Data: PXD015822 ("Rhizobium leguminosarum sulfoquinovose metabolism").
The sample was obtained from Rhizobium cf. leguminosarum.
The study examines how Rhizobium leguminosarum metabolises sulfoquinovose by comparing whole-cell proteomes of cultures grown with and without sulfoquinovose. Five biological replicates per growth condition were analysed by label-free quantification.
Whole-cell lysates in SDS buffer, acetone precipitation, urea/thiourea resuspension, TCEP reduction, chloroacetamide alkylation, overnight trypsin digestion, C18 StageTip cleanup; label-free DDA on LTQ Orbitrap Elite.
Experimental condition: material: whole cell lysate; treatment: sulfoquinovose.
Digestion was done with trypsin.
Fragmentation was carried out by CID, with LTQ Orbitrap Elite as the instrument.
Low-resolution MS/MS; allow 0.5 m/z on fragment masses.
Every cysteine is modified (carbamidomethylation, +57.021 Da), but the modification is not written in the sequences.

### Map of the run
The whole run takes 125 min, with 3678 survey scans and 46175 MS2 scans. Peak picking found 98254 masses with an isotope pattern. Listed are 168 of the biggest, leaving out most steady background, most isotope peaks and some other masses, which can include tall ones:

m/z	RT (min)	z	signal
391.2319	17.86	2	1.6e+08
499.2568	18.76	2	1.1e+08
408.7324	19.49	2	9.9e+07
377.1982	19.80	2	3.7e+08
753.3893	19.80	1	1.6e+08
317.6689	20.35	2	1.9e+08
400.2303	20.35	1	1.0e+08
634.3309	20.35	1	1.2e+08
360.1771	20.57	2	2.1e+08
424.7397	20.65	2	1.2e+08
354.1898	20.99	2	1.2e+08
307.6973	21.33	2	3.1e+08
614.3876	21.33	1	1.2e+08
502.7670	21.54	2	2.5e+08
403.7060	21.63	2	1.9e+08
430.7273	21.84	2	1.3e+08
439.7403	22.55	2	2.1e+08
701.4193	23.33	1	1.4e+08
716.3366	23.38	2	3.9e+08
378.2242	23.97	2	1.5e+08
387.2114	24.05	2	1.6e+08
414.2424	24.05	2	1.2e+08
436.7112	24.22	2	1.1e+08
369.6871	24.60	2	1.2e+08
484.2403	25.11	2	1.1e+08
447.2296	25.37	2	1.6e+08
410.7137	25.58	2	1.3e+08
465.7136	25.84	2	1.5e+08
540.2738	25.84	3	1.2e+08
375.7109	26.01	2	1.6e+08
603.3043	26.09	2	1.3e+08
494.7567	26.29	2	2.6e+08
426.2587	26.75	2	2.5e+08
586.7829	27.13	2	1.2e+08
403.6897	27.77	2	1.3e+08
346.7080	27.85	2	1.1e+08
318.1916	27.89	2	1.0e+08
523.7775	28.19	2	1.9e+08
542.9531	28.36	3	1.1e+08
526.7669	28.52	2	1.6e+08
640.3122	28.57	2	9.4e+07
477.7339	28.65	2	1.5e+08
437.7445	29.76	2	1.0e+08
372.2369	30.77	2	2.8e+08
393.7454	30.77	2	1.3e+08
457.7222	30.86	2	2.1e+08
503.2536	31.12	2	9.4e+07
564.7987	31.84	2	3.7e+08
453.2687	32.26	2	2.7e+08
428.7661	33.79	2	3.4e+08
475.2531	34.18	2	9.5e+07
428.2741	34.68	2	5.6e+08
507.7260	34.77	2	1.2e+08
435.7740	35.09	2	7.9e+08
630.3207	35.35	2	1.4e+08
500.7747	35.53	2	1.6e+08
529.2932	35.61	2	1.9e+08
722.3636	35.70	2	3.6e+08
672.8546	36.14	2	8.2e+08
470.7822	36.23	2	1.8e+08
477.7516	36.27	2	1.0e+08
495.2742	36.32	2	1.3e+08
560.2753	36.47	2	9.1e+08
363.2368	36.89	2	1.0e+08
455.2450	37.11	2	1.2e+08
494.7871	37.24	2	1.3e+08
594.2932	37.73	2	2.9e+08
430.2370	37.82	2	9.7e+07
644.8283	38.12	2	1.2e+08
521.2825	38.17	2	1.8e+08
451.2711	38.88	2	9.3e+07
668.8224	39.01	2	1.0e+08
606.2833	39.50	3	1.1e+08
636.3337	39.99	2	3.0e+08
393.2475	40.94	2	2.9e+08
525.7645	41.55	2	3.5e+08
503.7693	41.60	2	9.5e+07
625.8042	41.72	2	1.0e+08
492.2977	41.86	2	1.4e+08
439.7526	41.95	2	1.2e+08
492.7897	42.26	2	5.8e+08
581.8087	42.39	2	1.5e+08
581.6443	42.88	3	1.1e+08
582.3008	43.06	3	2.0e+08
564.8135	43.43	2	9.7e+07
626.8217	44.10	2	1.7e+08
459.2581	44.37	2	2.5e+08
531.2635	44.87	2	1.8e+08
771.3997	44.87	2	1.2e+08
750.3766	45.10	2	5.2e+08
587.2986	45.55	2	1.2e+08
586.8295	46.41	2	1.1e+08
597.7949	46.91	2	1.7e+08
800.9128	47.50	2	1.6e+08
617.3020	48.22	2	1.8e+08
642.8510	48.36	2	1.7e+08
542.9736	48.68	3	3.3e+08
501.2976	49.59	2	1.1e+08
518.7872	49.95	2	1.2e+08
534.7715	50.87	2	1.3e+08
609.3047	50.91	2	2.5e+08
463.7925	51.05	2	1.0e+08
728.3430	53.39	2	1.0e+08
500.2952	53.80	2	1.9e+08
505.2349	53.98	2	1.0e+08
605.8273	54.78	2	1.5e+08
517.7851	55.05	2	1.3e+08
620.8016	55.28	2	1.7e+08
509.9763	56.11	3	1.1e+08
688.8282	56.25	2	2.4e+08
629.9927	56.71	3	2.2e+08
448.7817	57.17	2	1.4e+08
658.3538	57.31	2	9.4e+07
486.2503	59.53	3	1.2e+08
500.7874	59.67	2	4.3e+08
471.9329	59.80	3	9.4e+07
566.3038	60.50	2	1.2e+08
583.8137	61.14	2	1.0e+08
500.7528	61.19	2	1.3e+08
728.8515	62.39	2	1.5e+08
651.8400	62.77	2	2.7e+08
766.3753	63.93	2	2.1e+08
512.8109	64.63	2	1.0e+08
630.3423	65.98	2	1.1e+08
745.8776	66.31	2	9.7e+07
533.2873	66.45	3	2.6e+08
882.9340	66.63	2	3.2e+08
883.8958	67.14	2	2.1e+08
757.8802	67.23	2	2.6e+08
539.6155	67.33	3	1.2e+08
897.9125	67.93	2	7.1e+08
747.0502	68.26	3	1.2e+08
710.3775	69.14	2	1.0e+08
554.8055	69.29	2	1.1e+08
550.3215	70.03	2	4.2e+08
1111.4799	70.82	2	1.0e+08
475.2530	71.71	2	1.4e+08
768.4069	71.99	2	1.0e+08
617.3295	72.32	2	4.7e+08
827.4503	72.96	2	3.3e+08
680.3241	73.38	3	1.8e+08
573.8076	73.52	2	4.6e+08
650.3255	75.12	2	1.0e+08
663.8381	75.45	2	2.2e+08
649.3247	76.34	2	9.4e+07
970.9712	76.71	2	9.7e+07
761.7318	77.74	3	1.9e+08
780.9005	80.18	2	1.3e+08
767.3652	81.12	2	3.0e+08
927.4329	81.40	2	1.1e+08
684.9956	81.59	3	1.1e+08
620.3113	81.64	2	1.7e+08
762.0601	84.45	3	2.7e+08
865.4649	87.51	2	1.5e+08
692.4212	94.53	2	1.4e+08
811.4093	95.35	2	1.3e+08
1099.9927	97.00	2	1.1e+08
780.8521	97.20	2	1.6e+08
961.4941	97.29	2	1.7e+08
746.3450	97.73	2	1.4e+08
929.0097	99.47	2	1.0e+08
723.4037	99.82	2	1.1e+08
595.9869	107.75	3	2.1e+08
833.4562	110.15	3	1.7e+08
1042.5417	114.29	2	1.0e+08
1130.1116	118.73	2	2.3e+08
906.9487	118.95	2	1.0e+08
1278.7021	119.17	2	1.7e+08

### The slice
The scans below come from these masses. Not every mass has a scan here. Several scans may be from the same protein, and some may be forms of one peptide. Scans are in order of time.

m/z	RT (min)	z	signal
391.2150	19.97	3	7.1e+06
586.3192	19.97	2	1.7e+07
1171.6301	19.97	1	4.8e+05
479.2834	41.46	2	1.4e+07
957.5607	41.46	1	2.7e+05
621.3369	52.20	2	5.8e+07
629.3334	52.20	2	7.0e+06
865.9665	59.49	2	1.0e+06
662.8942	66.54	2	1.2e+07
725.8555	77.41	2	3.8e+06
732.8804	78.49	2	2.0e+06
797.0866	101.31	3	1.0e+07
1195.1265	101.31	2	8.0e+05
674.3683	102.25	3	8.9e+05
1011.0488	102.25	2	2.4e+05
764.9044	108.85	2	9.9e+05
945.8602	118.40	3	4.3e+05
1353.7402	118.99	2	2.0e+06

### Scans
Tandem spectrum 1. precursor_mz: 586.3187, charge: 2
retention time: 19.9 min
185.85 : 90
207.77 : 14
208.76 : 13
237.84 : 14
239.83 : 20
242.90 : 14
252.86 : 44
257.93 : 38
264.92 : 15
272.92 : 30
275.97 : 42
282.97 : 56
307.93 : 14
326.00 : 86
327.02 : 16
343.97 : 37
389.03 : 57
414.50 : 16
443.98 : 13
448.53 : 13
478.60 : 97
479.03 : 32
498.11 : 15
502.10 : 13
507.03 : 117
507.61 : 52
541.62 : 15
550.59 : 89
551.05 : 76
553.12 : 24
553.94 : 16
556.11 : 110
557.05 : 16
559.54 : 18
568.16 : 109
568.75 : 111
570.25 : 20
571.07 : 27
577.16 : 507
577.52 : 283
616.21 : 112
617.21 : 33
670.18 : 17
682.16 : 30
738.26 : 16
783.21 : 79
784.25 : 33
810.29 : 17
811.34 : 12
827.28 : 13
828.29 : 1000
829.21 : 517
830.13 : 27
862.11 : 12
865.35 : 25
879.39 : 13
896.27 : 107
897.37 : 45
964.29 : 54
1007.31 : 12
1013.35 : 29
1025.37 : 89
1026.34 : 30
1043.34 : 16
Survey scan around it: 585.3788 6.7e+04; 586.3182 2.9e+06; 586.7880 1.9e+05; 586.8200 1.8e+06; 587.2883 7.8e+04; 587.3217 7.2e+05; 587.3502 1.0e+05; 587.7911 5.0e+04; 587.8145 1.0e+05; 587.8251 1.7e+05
Candidate: ASGKPDNIIEK
Reliability: firm
Source protein: Elongation factor Ts (tsf, A0A7Y2W5A9, Rhizobium laguerreae)
Identified fragments:
- y2-H2O, 257.93
- y2, 275.97
- b4-H2O, 326.00
- b4, 343.97
- y3, 389.03
- y8 2+, 478.60
- y9 2+, 507.03
- y10 2+, 550.59
- b6, 556.11
- b6 isotope, 557.05
- prec-H2O 2+, 577.16
- y5, 616.21
- y5 isotope, 617.21
- b7, 670.18
- b8, 783.21
- b8 isotope, 784.25
- y7, 828.29
- y7 isotope, 829.21
- b9, 896.27
- b9 isotope, 897.37
- y9, 1013.35
- b10, 1025.37
- b10 isotope, 1026.34

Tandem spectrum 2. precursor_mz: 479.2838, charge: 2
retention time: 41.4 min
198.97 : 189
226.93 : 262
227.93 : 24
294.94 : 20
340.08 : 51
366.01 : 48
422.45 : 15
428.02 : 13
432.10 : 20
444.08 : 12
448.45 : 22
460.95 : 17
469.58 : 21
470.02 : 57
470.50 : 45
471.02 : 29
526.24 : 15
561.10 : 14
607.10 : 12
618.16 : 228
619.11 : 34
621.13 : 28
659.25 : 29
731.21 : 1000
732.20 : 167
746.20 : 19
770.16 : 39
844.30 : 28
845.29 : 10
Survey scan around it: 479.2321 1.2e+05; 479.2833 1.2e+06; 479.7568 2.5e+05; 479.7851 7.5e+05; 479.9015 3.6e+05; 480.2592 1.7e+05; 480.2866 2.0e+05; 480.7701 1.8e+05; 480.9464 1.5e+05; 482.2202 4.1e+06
Candidate: LLLGEGVEK
Reliability: firm
Source protein: Elongation factor Ts (tsf, A0A7Y2W5A9, Rhizobium laguerreae)
Identified fragments:
- a2, 198.97
- b2, 226.93
- b3, 340.08
- y7 2+, 366.01
- prec-H2O 2+, 470.02
- b5, 526.24
- y6, 618.16
- y6 isotope, 619.11
- y7, 731.21
- y7 isotope, 732.20
- y8, 844.30
- y8 isotope, 845.29

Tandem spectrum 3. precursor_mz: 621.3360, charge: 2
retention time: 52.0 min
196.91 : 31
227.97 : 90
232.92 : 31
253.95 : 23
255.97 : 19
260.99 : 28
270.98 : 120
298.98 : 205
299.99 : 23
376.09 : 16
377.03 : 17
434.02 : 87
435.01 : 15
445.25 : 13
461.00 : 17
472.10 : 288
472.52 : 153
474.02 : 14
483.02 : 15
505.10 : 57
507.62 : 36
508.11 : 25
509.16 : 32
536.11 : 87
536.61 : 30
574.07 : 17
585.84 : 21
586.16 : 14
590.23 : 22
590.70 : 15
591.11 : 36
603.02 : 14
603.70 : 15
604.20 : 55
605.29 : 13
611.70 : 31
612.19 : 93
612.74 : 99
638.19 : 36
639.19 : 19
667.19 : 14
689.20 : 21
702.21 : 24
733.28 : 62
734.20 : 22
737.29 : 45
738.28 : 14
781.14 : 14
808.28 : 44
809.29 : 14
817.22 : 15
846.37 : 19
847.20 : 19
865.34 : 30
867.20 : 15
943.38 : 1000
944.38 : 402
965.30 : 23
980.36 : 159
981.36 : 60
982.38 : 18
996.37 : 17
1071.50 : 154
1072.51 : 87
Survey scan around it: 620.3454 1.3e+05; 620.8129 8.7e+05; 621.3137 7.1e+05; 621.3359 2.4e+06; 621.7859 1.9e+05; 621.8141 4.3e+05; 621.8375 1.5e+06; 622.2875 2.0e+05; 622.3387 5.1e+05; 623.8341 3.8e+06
Candidate: AVGAPIEVAGMAR
Reliability: firm
Source protein: Elongation factor Ts (tsf, A0A7Y2W5A9, Rhizobium laguerreae)
Identified fragments:
- b3, 227.97
- a4, 270.98
- b4, 298.98
- y3, 377.03
- y4, 434.02
- y4 isotope, 435.01
- y9 2+, 472.10
- y5, 505.10
- y10 2+, 507.62
- b6, 509.16
- y11 2+, 536.11
- y12 2+, 585.84
- y6, 604.20
- y6 isotope, 605.29
- prec-H2O 2+, 612.19
- b7, 638.19
- b7 isotope, 639.19
- y7, 733.28
- y7 isotope, 734.20
- b8, 737.29
- b8 isotope, 738.28
- b9, 808.28
- b9 isotope, 809.29
- b10, 865.34
- y9, 943.38
- y9 isotope, 944.38
- y11, 1071.50
- y11 isotope, 1072.51

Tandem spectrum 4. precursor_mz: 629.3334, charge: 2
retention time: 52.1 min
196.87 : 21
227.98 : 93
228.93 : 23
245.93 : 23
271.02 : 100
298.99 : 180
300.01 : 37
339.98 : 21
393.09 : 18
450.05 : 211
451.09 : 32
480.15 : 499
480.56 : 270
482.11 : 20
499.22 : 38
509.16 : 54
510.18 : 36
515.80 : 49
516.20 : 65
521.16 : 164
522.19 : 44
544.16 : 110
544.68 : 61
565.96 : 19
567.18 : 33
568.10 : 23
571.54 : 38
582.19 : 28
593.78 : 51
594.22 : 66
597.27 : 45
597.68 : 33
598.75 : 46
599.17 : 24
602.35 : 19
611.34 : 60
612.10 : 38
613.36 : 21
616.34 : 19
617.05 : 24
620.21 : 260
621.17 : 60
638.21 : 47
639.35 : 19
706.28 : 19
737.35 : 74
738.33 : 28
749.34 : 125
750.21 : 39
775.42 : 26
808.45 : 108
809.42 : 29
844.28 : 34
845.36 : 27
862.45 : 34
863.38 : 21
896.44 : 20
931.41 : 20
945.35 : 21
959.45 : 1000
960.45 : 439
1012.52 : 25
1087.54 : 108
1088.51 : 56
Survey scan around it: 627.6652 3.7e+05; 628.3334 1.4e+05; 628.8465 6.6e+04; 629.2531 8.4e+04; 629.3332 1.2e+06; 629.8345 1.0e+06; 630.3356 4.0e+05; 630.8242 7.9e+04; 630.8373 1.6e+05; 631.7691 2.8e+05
Compared with scan 3, the neutral mass is about 15.99 Da heavier. Shared peaks include that scan's b3, b4, b6, b7, b8 and b9. Shifted by that mass: scan 3's y3 to 393.09, y4 to 450.05, y5 to 521.16, y7 to 749.34, y9 to 959.45.
Candidate: AVGAPIEVAGM[Oxidation]AR
Reliability: firm
Source protein: Elongation factor Ts (tsf, A0A7Y2W5A9, Rhizobium laguerreae)
Identified fragments:
- b3, 227.98
- y2, 245.93
- a4, 271.02
- b4, 298.99
- y3, 393.09
- y4, 450.05
- y4 isotope, 451.09
- y9 2+, 480.15
- b6, 509.16
- y10 2+, 515.80
- y5, 521.16
- y5 isotope, 522.19
- y11 2+, 544.16
- y12 2+, 593.78
- b7, 638.21
- b7 isotope, 639.35
- b8, 737.35
- b8 isotope, 738.33
- y7, 749.34
- y7 isotope, 750.21
- b9, 808.45
- b9 isotope, 809.42
- y8-H2O, 844.28
- y8, 862.45
- y8 isotope, 863.38
- y9, 959.45
- y9 isotope, 960.45
- y11, 1087.54
- y11 isotope, 1088.51

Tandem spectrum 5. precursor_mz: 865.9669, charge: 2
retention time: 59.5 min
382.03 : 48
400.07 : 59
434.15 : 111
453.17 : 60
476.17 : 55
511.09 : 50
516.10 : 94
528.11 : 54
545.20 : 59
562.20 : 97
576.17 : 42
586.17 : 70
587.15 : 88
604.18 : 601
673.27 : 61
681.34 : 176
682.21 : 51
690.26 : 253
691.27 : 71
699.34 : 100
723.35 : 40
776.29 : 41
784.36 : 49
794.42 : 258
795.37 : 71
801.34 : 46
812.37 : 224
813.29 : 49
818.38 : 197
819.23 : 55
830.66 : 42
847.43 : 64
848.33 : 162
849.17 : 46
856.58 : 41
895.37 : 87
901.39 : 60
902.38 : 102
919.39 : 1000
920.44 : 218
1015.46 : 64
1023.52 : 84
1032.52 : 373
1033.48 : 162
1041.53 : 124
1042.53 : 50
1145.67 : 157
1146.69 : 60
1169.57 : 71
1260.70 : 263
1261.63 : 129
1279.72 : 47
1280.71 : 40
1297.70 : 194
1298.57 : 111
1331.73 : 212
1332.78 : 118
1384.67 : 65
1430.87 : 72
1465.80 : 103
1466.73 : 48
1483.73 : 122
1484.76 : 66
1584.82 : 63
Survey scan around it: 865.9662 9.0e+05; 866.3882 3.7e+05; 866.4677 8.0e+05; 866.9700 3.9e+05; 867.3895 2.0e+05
Candidate: AAGTVADLITQQQSVTK
Reliability: firm
Source protein: TadE-like domain-containing protein (A4U53_21065, A0A179BTQ6, Rhizobium leguminosarum)
Identified fragments:
- b5-H2O, 382.03
- b5, 400.07
- y4, 434.15
- b6-H2O, 453.17
- y5-NH3, 545.20
- y5, 562.20
- b7, 586.17
- y6-NH3, 673.27
- b8-H2O, 681.34
- b8-H2O isotope, 682.21
- y6, 690.26
- y6 isotope, 691.27
- b8, 699.34
- a9, 784.36
- b9-H2O, 794.42
- b9-H2O isotope, 795.37
- y7-NH3, 801.34
- b9, 812.37
- b9 isotope, 813.29
- y7, 818.38
- y7 isotope, 819.23
- y16 2+, 830.66
- b10-H2O, 895.37
- y8-H2O, 901.39
- y8-NH3, 902.38
- y8, 919.39
- y8 isotope, 920.44
- y9-NH3, 1015.46
- b11-H2O, 1023.52
- y9, 1032.52
- y9 isotope, 1033.48
- b11, 1041.53
- b11 isotope, 1042.53
- y10, 1145.67
- y10 isotope, 1146.69
- b12, 1169.57
- y11, 1260.70
- y11 isotope, 1261.63
- b13-H2O, 1279.72
- b13, 1297.70
- b13 isotope, 1298.57
- y12, 1331.73
- y12 isotope, 1332.78
- b14, 1384.67
- y13, 1430.87
- b15-H2O, 1465.80
- b15, 1483.73
- b15 isotope, 1484.76
- b16, 1584.82

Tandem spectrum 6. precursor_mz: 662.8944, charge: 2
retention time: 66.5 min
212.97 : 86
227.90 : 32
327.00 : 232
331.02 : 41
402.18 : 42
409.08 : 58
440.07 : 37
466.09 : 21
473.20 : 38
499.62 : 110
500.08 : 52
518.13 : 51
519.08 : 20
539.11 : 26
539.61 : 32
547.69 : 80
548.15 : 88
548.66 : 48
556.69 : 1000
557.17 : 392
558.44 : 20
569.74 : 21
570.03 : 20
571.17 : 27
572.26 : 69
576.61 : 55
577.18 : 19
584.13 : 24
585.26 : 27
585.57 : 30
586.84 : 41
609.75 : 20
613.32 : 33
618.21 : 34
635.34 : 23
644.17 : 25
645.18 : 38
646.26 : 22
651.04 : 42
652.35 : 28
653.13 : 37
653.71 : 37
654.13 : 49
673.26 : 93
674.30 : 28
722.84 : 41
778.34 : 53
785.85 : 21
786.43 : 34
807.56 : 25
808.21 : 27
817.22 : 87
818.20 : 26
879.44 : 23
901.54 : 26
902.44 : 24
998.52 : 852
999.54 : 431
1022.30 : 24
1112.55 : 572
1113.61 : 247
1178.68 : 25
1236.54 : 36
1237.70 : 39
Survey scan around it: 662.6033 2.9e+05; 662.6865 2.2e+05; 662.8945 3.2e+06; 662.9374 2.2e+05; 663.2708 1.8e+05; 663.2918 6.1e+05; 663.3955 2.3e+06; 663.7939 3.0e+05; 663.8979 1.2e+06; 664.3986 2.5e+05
Candidate: VINPDLTVAAAIK
Reliability: firm
Source protein: Elongation factor Ts (tsf, A0A7Y2W5A9, Rhizobium laguerreae)
Identified fragments:
- b2, 212.97
- b3, 327.00
- y3, 331.02
- y4, 402.18
- y5, 473.20
- y10 2+, 499.62
- b5, 539.11
- y11-H2O 2+, 547.69
- y11 2+, 556.69
- y6, 572.26
- y12 2+, 613.32
- b6-NH3, 635.34
- b6, 652.35
- y7, 673.26
- y7 isotope, 674.30
- y8, 786.43
- y9, 901.54
- y10, 998.52
- y10 isotope, 999.54
- y11, 1112.55
- y11 isotope, 1113.61
- b12, 1178.68

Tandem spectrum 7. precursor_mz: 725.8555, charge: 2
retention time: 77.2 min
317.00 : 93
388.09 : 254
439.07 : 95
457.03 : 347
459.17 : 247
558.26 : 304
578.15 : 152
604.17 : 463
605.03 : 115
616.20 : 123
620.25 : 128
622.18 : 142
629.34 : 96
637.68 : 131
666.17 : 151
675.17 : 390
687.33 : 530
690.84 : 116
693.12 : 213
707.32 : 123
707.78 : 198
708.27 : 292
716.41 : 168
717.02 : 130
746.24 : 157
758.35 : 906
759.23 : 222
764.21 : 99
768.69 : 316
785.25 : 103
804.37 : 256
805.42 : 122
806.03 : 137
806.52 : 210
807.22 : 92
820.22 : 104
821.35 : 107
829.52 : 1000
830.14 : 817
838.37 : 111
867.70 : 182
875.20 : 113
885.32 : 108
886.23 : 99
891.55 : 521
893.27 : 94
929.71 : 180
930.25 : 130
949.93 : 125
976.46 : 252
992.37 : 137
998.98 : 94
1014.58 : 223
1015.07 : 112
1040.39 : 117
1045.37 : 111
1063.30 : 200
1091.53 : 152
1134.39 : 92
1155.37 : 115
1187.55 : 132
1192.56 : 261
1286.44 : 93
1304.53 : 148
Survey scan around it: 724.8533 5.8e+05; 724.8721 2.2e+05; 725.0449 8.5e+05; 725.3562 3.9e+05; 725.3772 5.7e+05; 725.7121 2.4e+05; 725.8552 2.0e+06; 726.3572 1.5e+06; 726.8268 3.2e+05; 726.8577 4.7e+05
Candidate: EETDFAAEVAAAVK
Reliability: firm
Source protein: Elongation factor Ts (tsf, A0A7Y2W5A9, Rhizobium laguerreae)
Identified fragments:
- y3, 317.00
- y4, 388.09
- b4-H2O, 457.03
- y5, 459.17
- y6, 558.26
- b5-H2O, 604.17
- b5-H2O isotope, 605.03
- b5, 622.18
- b6-H2O, 675.17
- y7, 687.33
- b6, 693.12
- prec-H2O 2+, 717.02
- b7-H2O, 746.24
- y8, 758.35
- y8 isotope, 759.23
- b7, 764.21
- y9, 829.52
- b8-H2O, 875.20
- b8, 893.27
- y10, 976.46
- b9, 992.37
- b10-H2O, 1045.37
- b10, 1063.30
- y11, 1091.53
- b11, 1134.39
- y12, 1192.56
- b13-H2O, 1286.44
- b13, 1304.53

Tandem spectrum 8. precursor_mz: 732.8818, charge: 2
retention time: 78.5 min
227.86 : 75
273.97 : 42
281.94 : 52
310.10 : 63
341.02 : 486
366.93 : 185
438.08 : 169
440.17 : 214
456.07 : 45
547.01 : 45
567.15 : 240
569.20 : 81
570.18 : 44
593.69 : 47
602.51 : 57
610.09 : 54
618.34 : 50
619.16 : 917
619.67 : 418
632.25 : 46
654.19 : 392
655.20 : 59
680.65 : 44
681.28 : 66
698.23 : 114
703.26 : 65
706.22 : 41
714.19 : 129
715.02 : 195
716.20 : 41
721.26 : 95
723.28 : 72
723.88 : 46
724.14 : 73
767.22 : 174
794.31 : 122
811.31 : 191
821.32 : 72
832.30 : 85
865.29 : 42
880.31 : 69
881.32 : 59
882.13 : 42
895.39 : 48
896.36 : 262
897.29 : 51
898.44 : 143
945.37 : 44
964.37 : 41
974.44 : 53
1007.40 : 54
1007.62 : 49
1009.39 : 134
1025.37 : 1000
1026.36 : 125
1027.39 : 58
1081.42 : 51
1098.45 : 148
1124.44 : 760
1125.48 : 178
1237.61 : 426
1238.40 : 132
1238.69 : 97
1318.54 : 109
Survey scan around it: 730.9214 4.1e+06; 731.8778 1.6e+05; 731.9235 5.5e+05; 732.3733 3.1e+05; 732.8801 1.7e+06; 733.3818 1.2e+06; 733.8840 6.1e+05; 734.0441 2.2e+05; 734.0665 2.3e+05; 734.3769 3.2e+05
Candidate: NLLVEELSEAGYK
Reliability: firm
Source protein: Two-component system response regulator (B5P46_18970, A0A4Q1TY64, Rhizobium leguminosarum)
Identified fragments:
- y2, 310.10
- b3, 341.02
- y3, 366.93
- y4, 438.08
- b4, 440.17
- y5, 567.15
- b5, 569.20
- y11 2+, 619.16
- y6, 654.19
- y6 isotope, 655.20
- b6-NH3, 681.28
- b6, 698.23
- prec-H2O 2+, 723.88
- y7, 767.22
- b7-NH3, 794.31
- b7, 811.31
- b8-H2O, 880.31
- y8, 896.36
- y8 isotope, 897.29
- b8, 898.44
- y9-H2O, 1007.40
- b9-H2O, 1009.39
- y9, 1025.37
- y9 isotope, 1026.36
- b9, 1027.39
- b10-NH3, 1081.42
- b10, 1098.45
- y10, 1124.44
- y10 isotope, 1125.48
- y11, 1237.61
- b12, 1318.54

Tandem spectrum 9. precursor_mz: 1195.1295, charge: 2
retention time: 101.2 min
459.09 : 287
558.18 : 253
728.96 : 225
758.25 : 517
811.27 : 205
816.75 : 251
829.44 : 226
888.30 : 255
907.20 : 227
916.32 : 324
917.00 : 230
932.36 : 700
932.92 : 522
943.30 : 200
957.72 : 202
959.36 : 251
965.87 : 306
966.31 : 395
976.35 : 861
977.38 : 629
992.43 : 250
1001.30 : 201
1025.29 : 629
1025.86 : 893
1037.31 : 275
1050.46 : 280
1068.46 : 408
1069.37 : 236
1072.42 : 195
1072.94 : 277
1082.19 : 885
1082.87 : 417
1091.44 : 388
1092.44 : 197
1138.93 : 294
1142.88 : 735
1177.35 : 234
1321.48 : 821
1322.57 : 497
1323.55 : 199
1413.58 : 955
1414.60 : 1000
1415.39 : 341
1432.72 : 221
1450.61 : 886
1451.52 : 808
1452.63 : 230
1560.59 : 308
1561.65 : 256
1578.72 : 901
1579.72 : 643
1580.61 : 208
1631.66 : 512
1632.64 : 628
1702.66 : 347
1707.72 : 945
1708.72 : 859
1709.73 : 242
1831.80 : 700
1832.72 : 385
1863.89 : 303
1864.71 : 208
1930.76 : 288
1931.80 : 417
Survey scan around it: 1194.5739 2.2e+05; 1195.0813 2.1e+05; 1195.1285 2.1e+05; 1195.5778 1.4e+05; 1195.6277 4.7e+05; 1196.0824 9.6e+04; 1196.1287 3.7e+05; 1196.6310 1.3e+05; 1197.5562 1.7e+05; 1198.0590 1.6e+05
Relative to scan 7, this peptide measures about 938.55 Da heavier. The peaks in common include that scan's y5, y6, y8, y9, y10 and y11. Shifted by that mass: scan 7's b5 to 1560.59 (b14 here), b6 to 1631.66 (b15 here), b7 to 1702.66 (b16 here), b8 to 1831.80 (b17 here), b9 to 1930.76 (b18 here).
Candidate: LLLGEGVEKEETDFAAEVAAAVK
Reliability: firm
Source protein: Elongation factor Ts (tsf, A0A7Y2W5A9, Rhizobium laguerreae)
Identified fragments:
- y5, 459.09
- y6, 558.18
- y8, 758.25
- b8, 811.27
- y9, 829.44
- b17 2+, 916.32
- y18 2+, 932.36
- y10-NH3, 959.36
- b18 2+, 965.87
- y10, 976.35
- y10 isotope, 977.38
- b19 2+, 1001.30
- y20 2+, 1025.86
- b10-H2O, 1050.46
- b10, 1068.46
- b10 isotope, 1069.37
- b21 2+, 1072.42
- y21 2+, 1082.19
- y11, 1091.44
- y11 isotope, 1092.44
- y22 2+, 1138.93
- y13, 1321.48
- y13 isotope, 1322.57
- b13, 1413.58
- b13 isotope, 1414.60
- y14, 1450.61
- y14 isotope, 1451.52
- b14, 1560.59
- y15, 1578.72
- y15 isotope, 1579.72
- b15, 1631.66
- b15 isotope, 1632.64
- b16, 1702.66
- y16, 1707.72
- y16 isotope, 1708.72
- b17, 1831.80
- b17 isotope, 1832.72
- y18, 1863.89
- y18 isotope, 1864.71
- b18, 1930.76
- b18 isotope, 1931.80

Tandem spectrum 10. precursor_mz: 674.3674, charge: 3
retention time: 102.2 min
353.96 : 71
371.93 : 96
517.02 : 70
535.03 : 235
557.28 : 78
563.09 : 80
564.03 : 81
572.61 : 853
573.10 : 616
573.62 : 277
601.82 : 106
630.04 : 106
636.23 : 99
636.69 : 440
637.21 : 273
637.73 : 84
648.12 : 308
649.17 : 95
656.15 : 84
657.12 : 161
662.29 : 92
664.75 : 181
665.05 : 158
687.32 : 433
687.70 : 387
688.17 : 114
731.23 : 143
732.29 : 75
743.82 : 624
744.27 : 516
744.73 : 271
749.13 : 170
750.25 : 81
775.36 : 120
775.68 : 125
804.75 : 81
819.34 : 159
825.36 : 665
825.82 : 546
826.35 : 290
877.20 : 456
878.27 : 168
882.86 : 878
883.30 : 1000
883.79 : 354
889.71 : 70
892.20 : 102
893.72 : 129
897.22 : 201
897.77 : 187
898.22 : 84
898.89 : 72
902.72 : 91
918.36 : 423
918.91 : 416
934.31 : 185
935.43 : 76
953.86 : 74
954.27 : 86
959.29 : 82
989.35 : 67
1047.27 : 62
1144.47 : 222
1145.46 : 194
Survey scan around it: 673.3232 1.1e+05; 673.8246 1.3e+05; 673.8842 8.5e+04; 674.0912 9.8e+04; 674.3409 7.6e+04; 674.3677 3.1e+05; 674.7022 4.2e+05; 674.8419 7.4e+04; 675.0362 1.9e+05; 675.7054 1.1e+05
Candidate: GGAADYLTKPLDFDLLLAK
Reliability: firm
Source protein: Two-component system response regulator (B5P46_18970, A0A4Q1TY64, Rhizobium leguminosarum)
Identified fragments:
- b5-H2O, 353.96
- b5, 371.93
- b6-H2O, 517.02
- b6, 535.03
- y5, 557.28
- y10 2+, 572.61
- b12 2+, 601.82
- y11 2+, 636.69
- b7, 648.12
- b7 isotope, 649.17
- y12 2+, 687.32
- b8-H2O, 731.23
- b8-H2O isotope, 732.29
- y13 2+, 743.82
- b8, 749.13
- b8 isotope, 750.25
- y7, 819.34
- y14 2+, 825.36
- b9, 877.20
- b9 isotope, 878.27
- y15 2+, 883.30
- b17 2+, 902.72
- y16 2+, 918.36
- y8, 934.31
- y8 isotope, 935.43
- y17 2+, 954.27
- y9, 1047.27
- y10, 1144.47
- y10 isotope, 1145.46

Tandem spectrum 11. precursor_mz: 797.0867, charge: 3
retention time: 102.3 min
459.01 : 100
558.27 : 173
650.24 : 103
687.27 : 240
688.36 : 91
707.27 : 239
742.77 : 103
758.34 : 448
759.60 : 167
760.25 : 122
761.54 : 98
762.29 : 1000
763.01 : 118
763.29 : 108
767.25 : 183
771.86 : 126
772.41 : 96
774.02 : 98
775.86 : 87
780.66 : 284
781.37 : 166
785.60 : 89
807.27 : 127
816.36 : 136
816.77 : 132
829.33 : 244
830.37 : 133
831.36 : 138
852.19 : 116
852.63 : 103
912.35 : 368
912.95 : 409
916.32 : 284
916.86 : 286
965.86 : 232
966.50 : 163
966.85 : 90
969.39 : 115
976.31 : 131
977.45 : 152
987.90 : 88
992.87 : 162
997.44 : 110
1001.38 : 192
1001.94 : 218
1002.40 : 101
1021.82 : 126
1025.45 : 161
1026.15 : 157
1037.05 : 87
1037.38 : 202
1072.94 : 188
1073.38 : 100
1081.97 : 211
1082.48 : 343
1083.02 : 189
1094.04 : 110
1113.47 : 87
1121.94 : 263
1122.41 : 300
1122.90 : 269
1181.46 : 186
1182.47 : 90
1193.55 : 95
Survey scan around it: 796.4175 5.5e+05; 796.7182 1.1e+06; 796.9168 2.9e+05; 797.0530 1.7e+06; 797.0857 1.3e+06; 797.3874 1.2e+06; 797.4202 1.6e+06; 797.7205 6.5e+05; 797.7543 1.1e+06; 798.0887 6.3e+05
Same neutral mass as scan 9, at another charge. Recurring here: scan 9's b19 2+, y5, y6, y8, y9, y10, y20 2+ and y21 2+.
Candidate: LLLGEGVEKEETDFAAEVAAAVK
Reliability: firm
Source protein: Elongation factor Ts (tsf, A0A7Y2W5A9, Rhizobium laguerreae)
Identified fragments:
- y5, 459.01
- y6, 558.27
- y7, 687.27
- y7 isotope, 688.36
- b13 2+, 707.27
- y8, 758.34
- b15 2+, 816.36
- y9, 829.33
- y9 isotope, 830.37
- b17 2+, 916.32
- b18 2+, 965.86
- y10, 976.31
- b19 2+, 1001.38
- y20 2+, 1025.45
- b20 2+, 1037.05
- y21 2+, 1082.48
- b22 2+, 1121.94

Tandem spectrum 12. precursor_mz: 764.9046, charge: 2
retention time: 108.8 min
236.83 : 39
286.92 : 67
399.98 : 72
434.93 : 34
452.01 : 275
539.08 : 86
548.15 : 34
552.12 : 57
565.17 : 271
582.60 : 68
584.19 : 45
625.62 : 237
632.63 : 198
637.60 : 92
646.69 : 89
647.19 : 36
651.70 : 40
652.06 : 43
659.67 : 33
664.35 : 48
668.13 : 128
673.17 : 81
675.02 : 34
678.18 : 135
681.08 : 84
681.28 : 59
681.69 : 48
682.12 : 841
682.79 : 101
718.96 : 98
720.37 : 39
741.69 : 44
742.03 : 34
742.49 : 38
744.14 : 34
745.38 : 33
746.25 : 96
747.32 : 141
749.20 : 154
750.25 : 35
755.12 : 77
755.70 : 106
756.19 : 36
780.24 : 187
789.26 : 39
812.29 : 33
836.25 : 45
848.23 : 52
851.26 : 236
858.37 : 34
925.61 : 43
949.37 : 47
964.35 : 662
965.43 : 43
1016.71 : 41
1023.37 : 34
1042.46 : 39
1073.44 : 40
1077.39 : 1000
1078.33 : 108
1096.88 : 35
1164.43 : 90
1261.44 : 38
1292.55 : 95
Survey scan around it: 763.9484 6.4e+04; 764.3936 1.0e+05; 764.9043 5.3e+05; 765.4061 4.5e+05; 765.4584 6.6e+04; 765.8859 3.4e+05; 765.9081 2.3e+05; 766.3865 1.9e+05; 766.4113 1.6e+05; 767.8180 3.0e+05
Candidate: KFFEEVALLSQAF
Reliability: firm
Source protein: Elongation factor Ts (tsf, A0A7Y2W5A9, Rhizobium laguerreae)
Identified fragments:
- y2, 236.83
- y4-NH3, 434.93
- y4, 452.01
- b9 2+, 539.08
- y5-NH3, 548.15
- b4, 552.12
- y5, 565.17
- b11 2+, 646.69
- y6, 678.18
- b5, 681.08
- b12 2+, 682.12
- y7, 749.20
- y7 isotope, 750.25
- prec-H2O 2+, 755.70
- b6, 780.24
- y8, 848.23
- b7, 851.26
- b8, 964.35
- b8 isotope, 965.43
- b9, 1077.39
- b9 isotope, 1078.33
- b10, 1164.43
- b11, 1292.55

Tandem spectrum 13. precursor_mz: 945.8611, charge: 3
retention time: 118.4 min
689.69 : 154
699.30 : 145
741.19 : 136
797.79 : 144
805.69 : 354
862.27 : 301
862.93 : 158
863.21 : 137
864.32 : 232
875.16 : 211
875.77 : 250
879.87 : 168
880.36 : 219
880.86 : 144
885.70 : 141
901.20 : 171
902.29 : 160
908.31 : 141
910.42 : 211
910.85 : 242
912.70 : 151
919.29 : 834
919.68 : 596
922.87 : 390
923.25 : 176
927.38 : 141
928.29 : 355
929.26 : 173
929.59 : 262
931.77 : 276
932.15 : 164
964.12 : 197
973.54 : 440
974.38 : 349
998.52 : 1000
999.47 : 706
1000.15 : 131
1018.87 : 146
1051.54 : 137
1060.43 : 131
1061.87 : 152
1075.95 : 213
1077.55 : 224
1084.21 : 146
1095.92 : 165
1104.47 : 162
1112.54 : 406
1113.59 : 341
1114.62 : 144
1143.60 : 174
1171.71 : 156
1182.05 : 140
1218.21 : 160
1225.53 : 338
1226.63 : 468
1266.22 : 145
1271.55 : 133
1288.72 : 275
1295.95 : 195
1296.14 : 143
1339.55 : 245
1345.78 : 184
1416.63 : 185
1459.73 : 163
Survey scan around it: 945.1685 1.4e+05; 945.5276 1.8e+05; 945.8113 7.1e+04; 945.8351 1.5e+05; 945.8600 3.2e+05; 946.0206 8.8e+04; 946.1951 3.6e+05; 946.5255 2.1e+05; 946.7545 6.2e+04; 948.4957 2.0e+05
Candidate: KFFEEVALLSQAFVINPDLTVAAAIK as its M+1 isotope
Reliability: tentative
Runners-up: KFFEEVALLSQAFVIN[Deamidated]PDLTVAAAIK [speculative]
The 1 Da shift has two readings: isotope or deamidation.
Source protein: Elongation factor Ts (tsf, A0A7Y2W5A9, Rhizobium laguerreae), if the peptide is right
Identified fragments (top candidate):
- b14 2+, 805.69
- b15 2+, 862.27
- b16 2+, 919.29
- y10, 998.52
- y10 isotope, 999.47
- b9 or y21 2+, 1077.55
- y11, 1112.54
- y11 isotope, 1113.59
- y12, 1225.53

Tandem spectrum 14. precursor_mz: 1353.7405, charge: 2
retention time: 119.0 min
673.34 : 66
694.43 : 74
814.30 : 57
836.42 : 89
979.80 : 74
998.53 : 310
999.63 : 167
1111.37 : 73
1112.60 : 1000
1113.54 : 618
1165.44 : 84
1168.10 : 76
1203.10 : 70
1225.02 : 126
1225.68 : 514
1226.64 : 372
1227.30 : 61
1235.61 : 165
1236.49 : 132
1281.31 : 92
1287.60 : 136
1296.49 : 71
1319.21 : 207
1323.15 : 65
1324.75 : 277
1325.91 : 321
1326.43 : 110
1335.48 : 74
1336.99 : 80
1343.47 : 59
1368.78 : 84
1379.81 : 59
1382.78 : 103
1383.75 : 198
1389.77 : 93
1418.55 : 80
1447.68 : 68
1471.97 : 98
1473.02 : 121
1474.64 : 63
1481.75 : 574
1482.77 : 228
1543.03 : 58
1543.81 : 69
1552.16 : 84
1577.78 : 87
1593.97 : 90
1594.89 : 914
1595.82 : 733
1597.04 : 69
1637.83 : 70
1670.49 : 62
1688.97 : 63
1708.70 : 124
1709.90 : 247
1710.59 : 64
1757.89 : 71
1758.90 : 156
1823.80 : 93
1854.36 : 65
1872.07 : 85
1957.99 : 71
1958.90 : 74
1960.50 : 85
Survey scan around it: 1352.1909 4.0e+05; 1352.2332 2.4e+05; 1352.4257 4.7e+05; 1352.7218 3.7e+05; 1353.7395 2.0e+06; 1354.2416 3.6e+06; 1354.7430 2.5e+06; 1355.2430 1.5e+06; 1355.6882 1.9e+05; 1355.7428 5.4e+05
Relative to scan 6, the neutral mass is about 1381.69 Da heavier. Shared peaks include scan 6's y7, y10 and y11. Moved by the same mass: scan 6's b2 to 1594.89 (b14 here).
Candidate: FFEEVALLSQAFVINPDLTVAAAIK
Reliability: good
Source protein: Elongation factor Ts (tsf, A0A7Y2W5A9, Rhizobium laguerreae)
Identified fragments:
- y7, 673.34
- b7, 836.42
- y10, 998.53
- y10 isotope, 999.63
- y11, 1112.60
- y11 isotope, 1113.54
- y12, 1225.68
- y12 isotope, 1226.64
- b11, 1235.61
- b11 isotope, 1236.49
- y13, 1324.75
- b12, 1382.78
- y14, 1471.97
- b13, 1481.75
- b13 isotope, 1482.77
- b14-NH3, 1577.78
- b14, 1594.89
- b14 isotope, 1595.82
- y17, 1757.89

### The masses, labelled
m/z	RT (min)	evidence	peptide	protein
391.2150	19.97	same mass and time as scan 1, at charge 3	ASGKPDNIIEK	tsf
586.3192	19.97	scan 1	ASGKPDNIIEK	tsf
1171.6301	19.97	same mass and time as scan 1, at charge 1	ASGKPDNIIEK	tsf
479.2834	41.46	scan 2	LLLGEGVEK	tsf
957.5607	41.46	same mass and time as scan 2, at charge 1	LLLGEGVEK	tsf
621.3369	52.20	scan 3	AVGAPIEVAGMAR	tsf
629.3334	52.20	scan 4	AVGAPIEVAGM[Oxidation]AR	tsf
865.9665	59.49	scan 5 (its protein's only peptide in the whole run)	AAGTVADLITQQQSVTK	TadE-like domain-containing protein (A0A179BTQ6) (rests on one peptide)
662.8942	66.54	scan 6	VINPDLTVAAAIK	tsf
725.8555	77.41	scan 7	EETDFAAEVAAAVK	tsf
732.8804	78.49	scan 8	NLLVEELSEAGYK	Two-component system response regulator (A0A4Q1TY64)
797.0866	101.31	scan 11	LLLGEGVEKEETDFAAEVAAAVK	tsf
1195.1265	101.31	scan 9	LLLGEGVEKEETDFAAEVAAAVK	tsf
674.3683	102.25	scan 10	GGAADYLTKPLDFDLLLAK	Two-component system response regulator (A0A4Q1TY64)
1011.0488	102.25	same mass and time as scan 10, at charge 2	GGAADYLTKPLDFDLLLAK	Two-component system response regulator (A0A4Q1TY64)
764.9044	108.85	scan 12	KFFEEVALLSQAF	tsf
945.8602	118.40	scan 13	KFFEEVALLSQAFVINPDLTVAAAIK as its M+1 isotope (uncertain)	tsf, if the peptide is right
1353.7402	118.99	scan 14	FFEEVALLSQAFVINPDLTVAAAIK	tsf

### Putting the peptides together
- Scans 1, 2, 3, 4, 6, 7, 9, 11, 12 and 14: 8 peptides of Elongation factor Ts (tsf, A0A7Y2W5A9, Rhizobium laguerreae). These scans cover residues 224-234, 242-267 and 272-307 of its 308 residues. Scan 13 may belong here too.
- Scans 8 and 10: 2 peptides of Two-component system response regulator (B5P46_18970, A0A4Q1TY64, Rhizobium leguminosarum). These scans cover residues 15-27 and 97-115 of its 133 residues.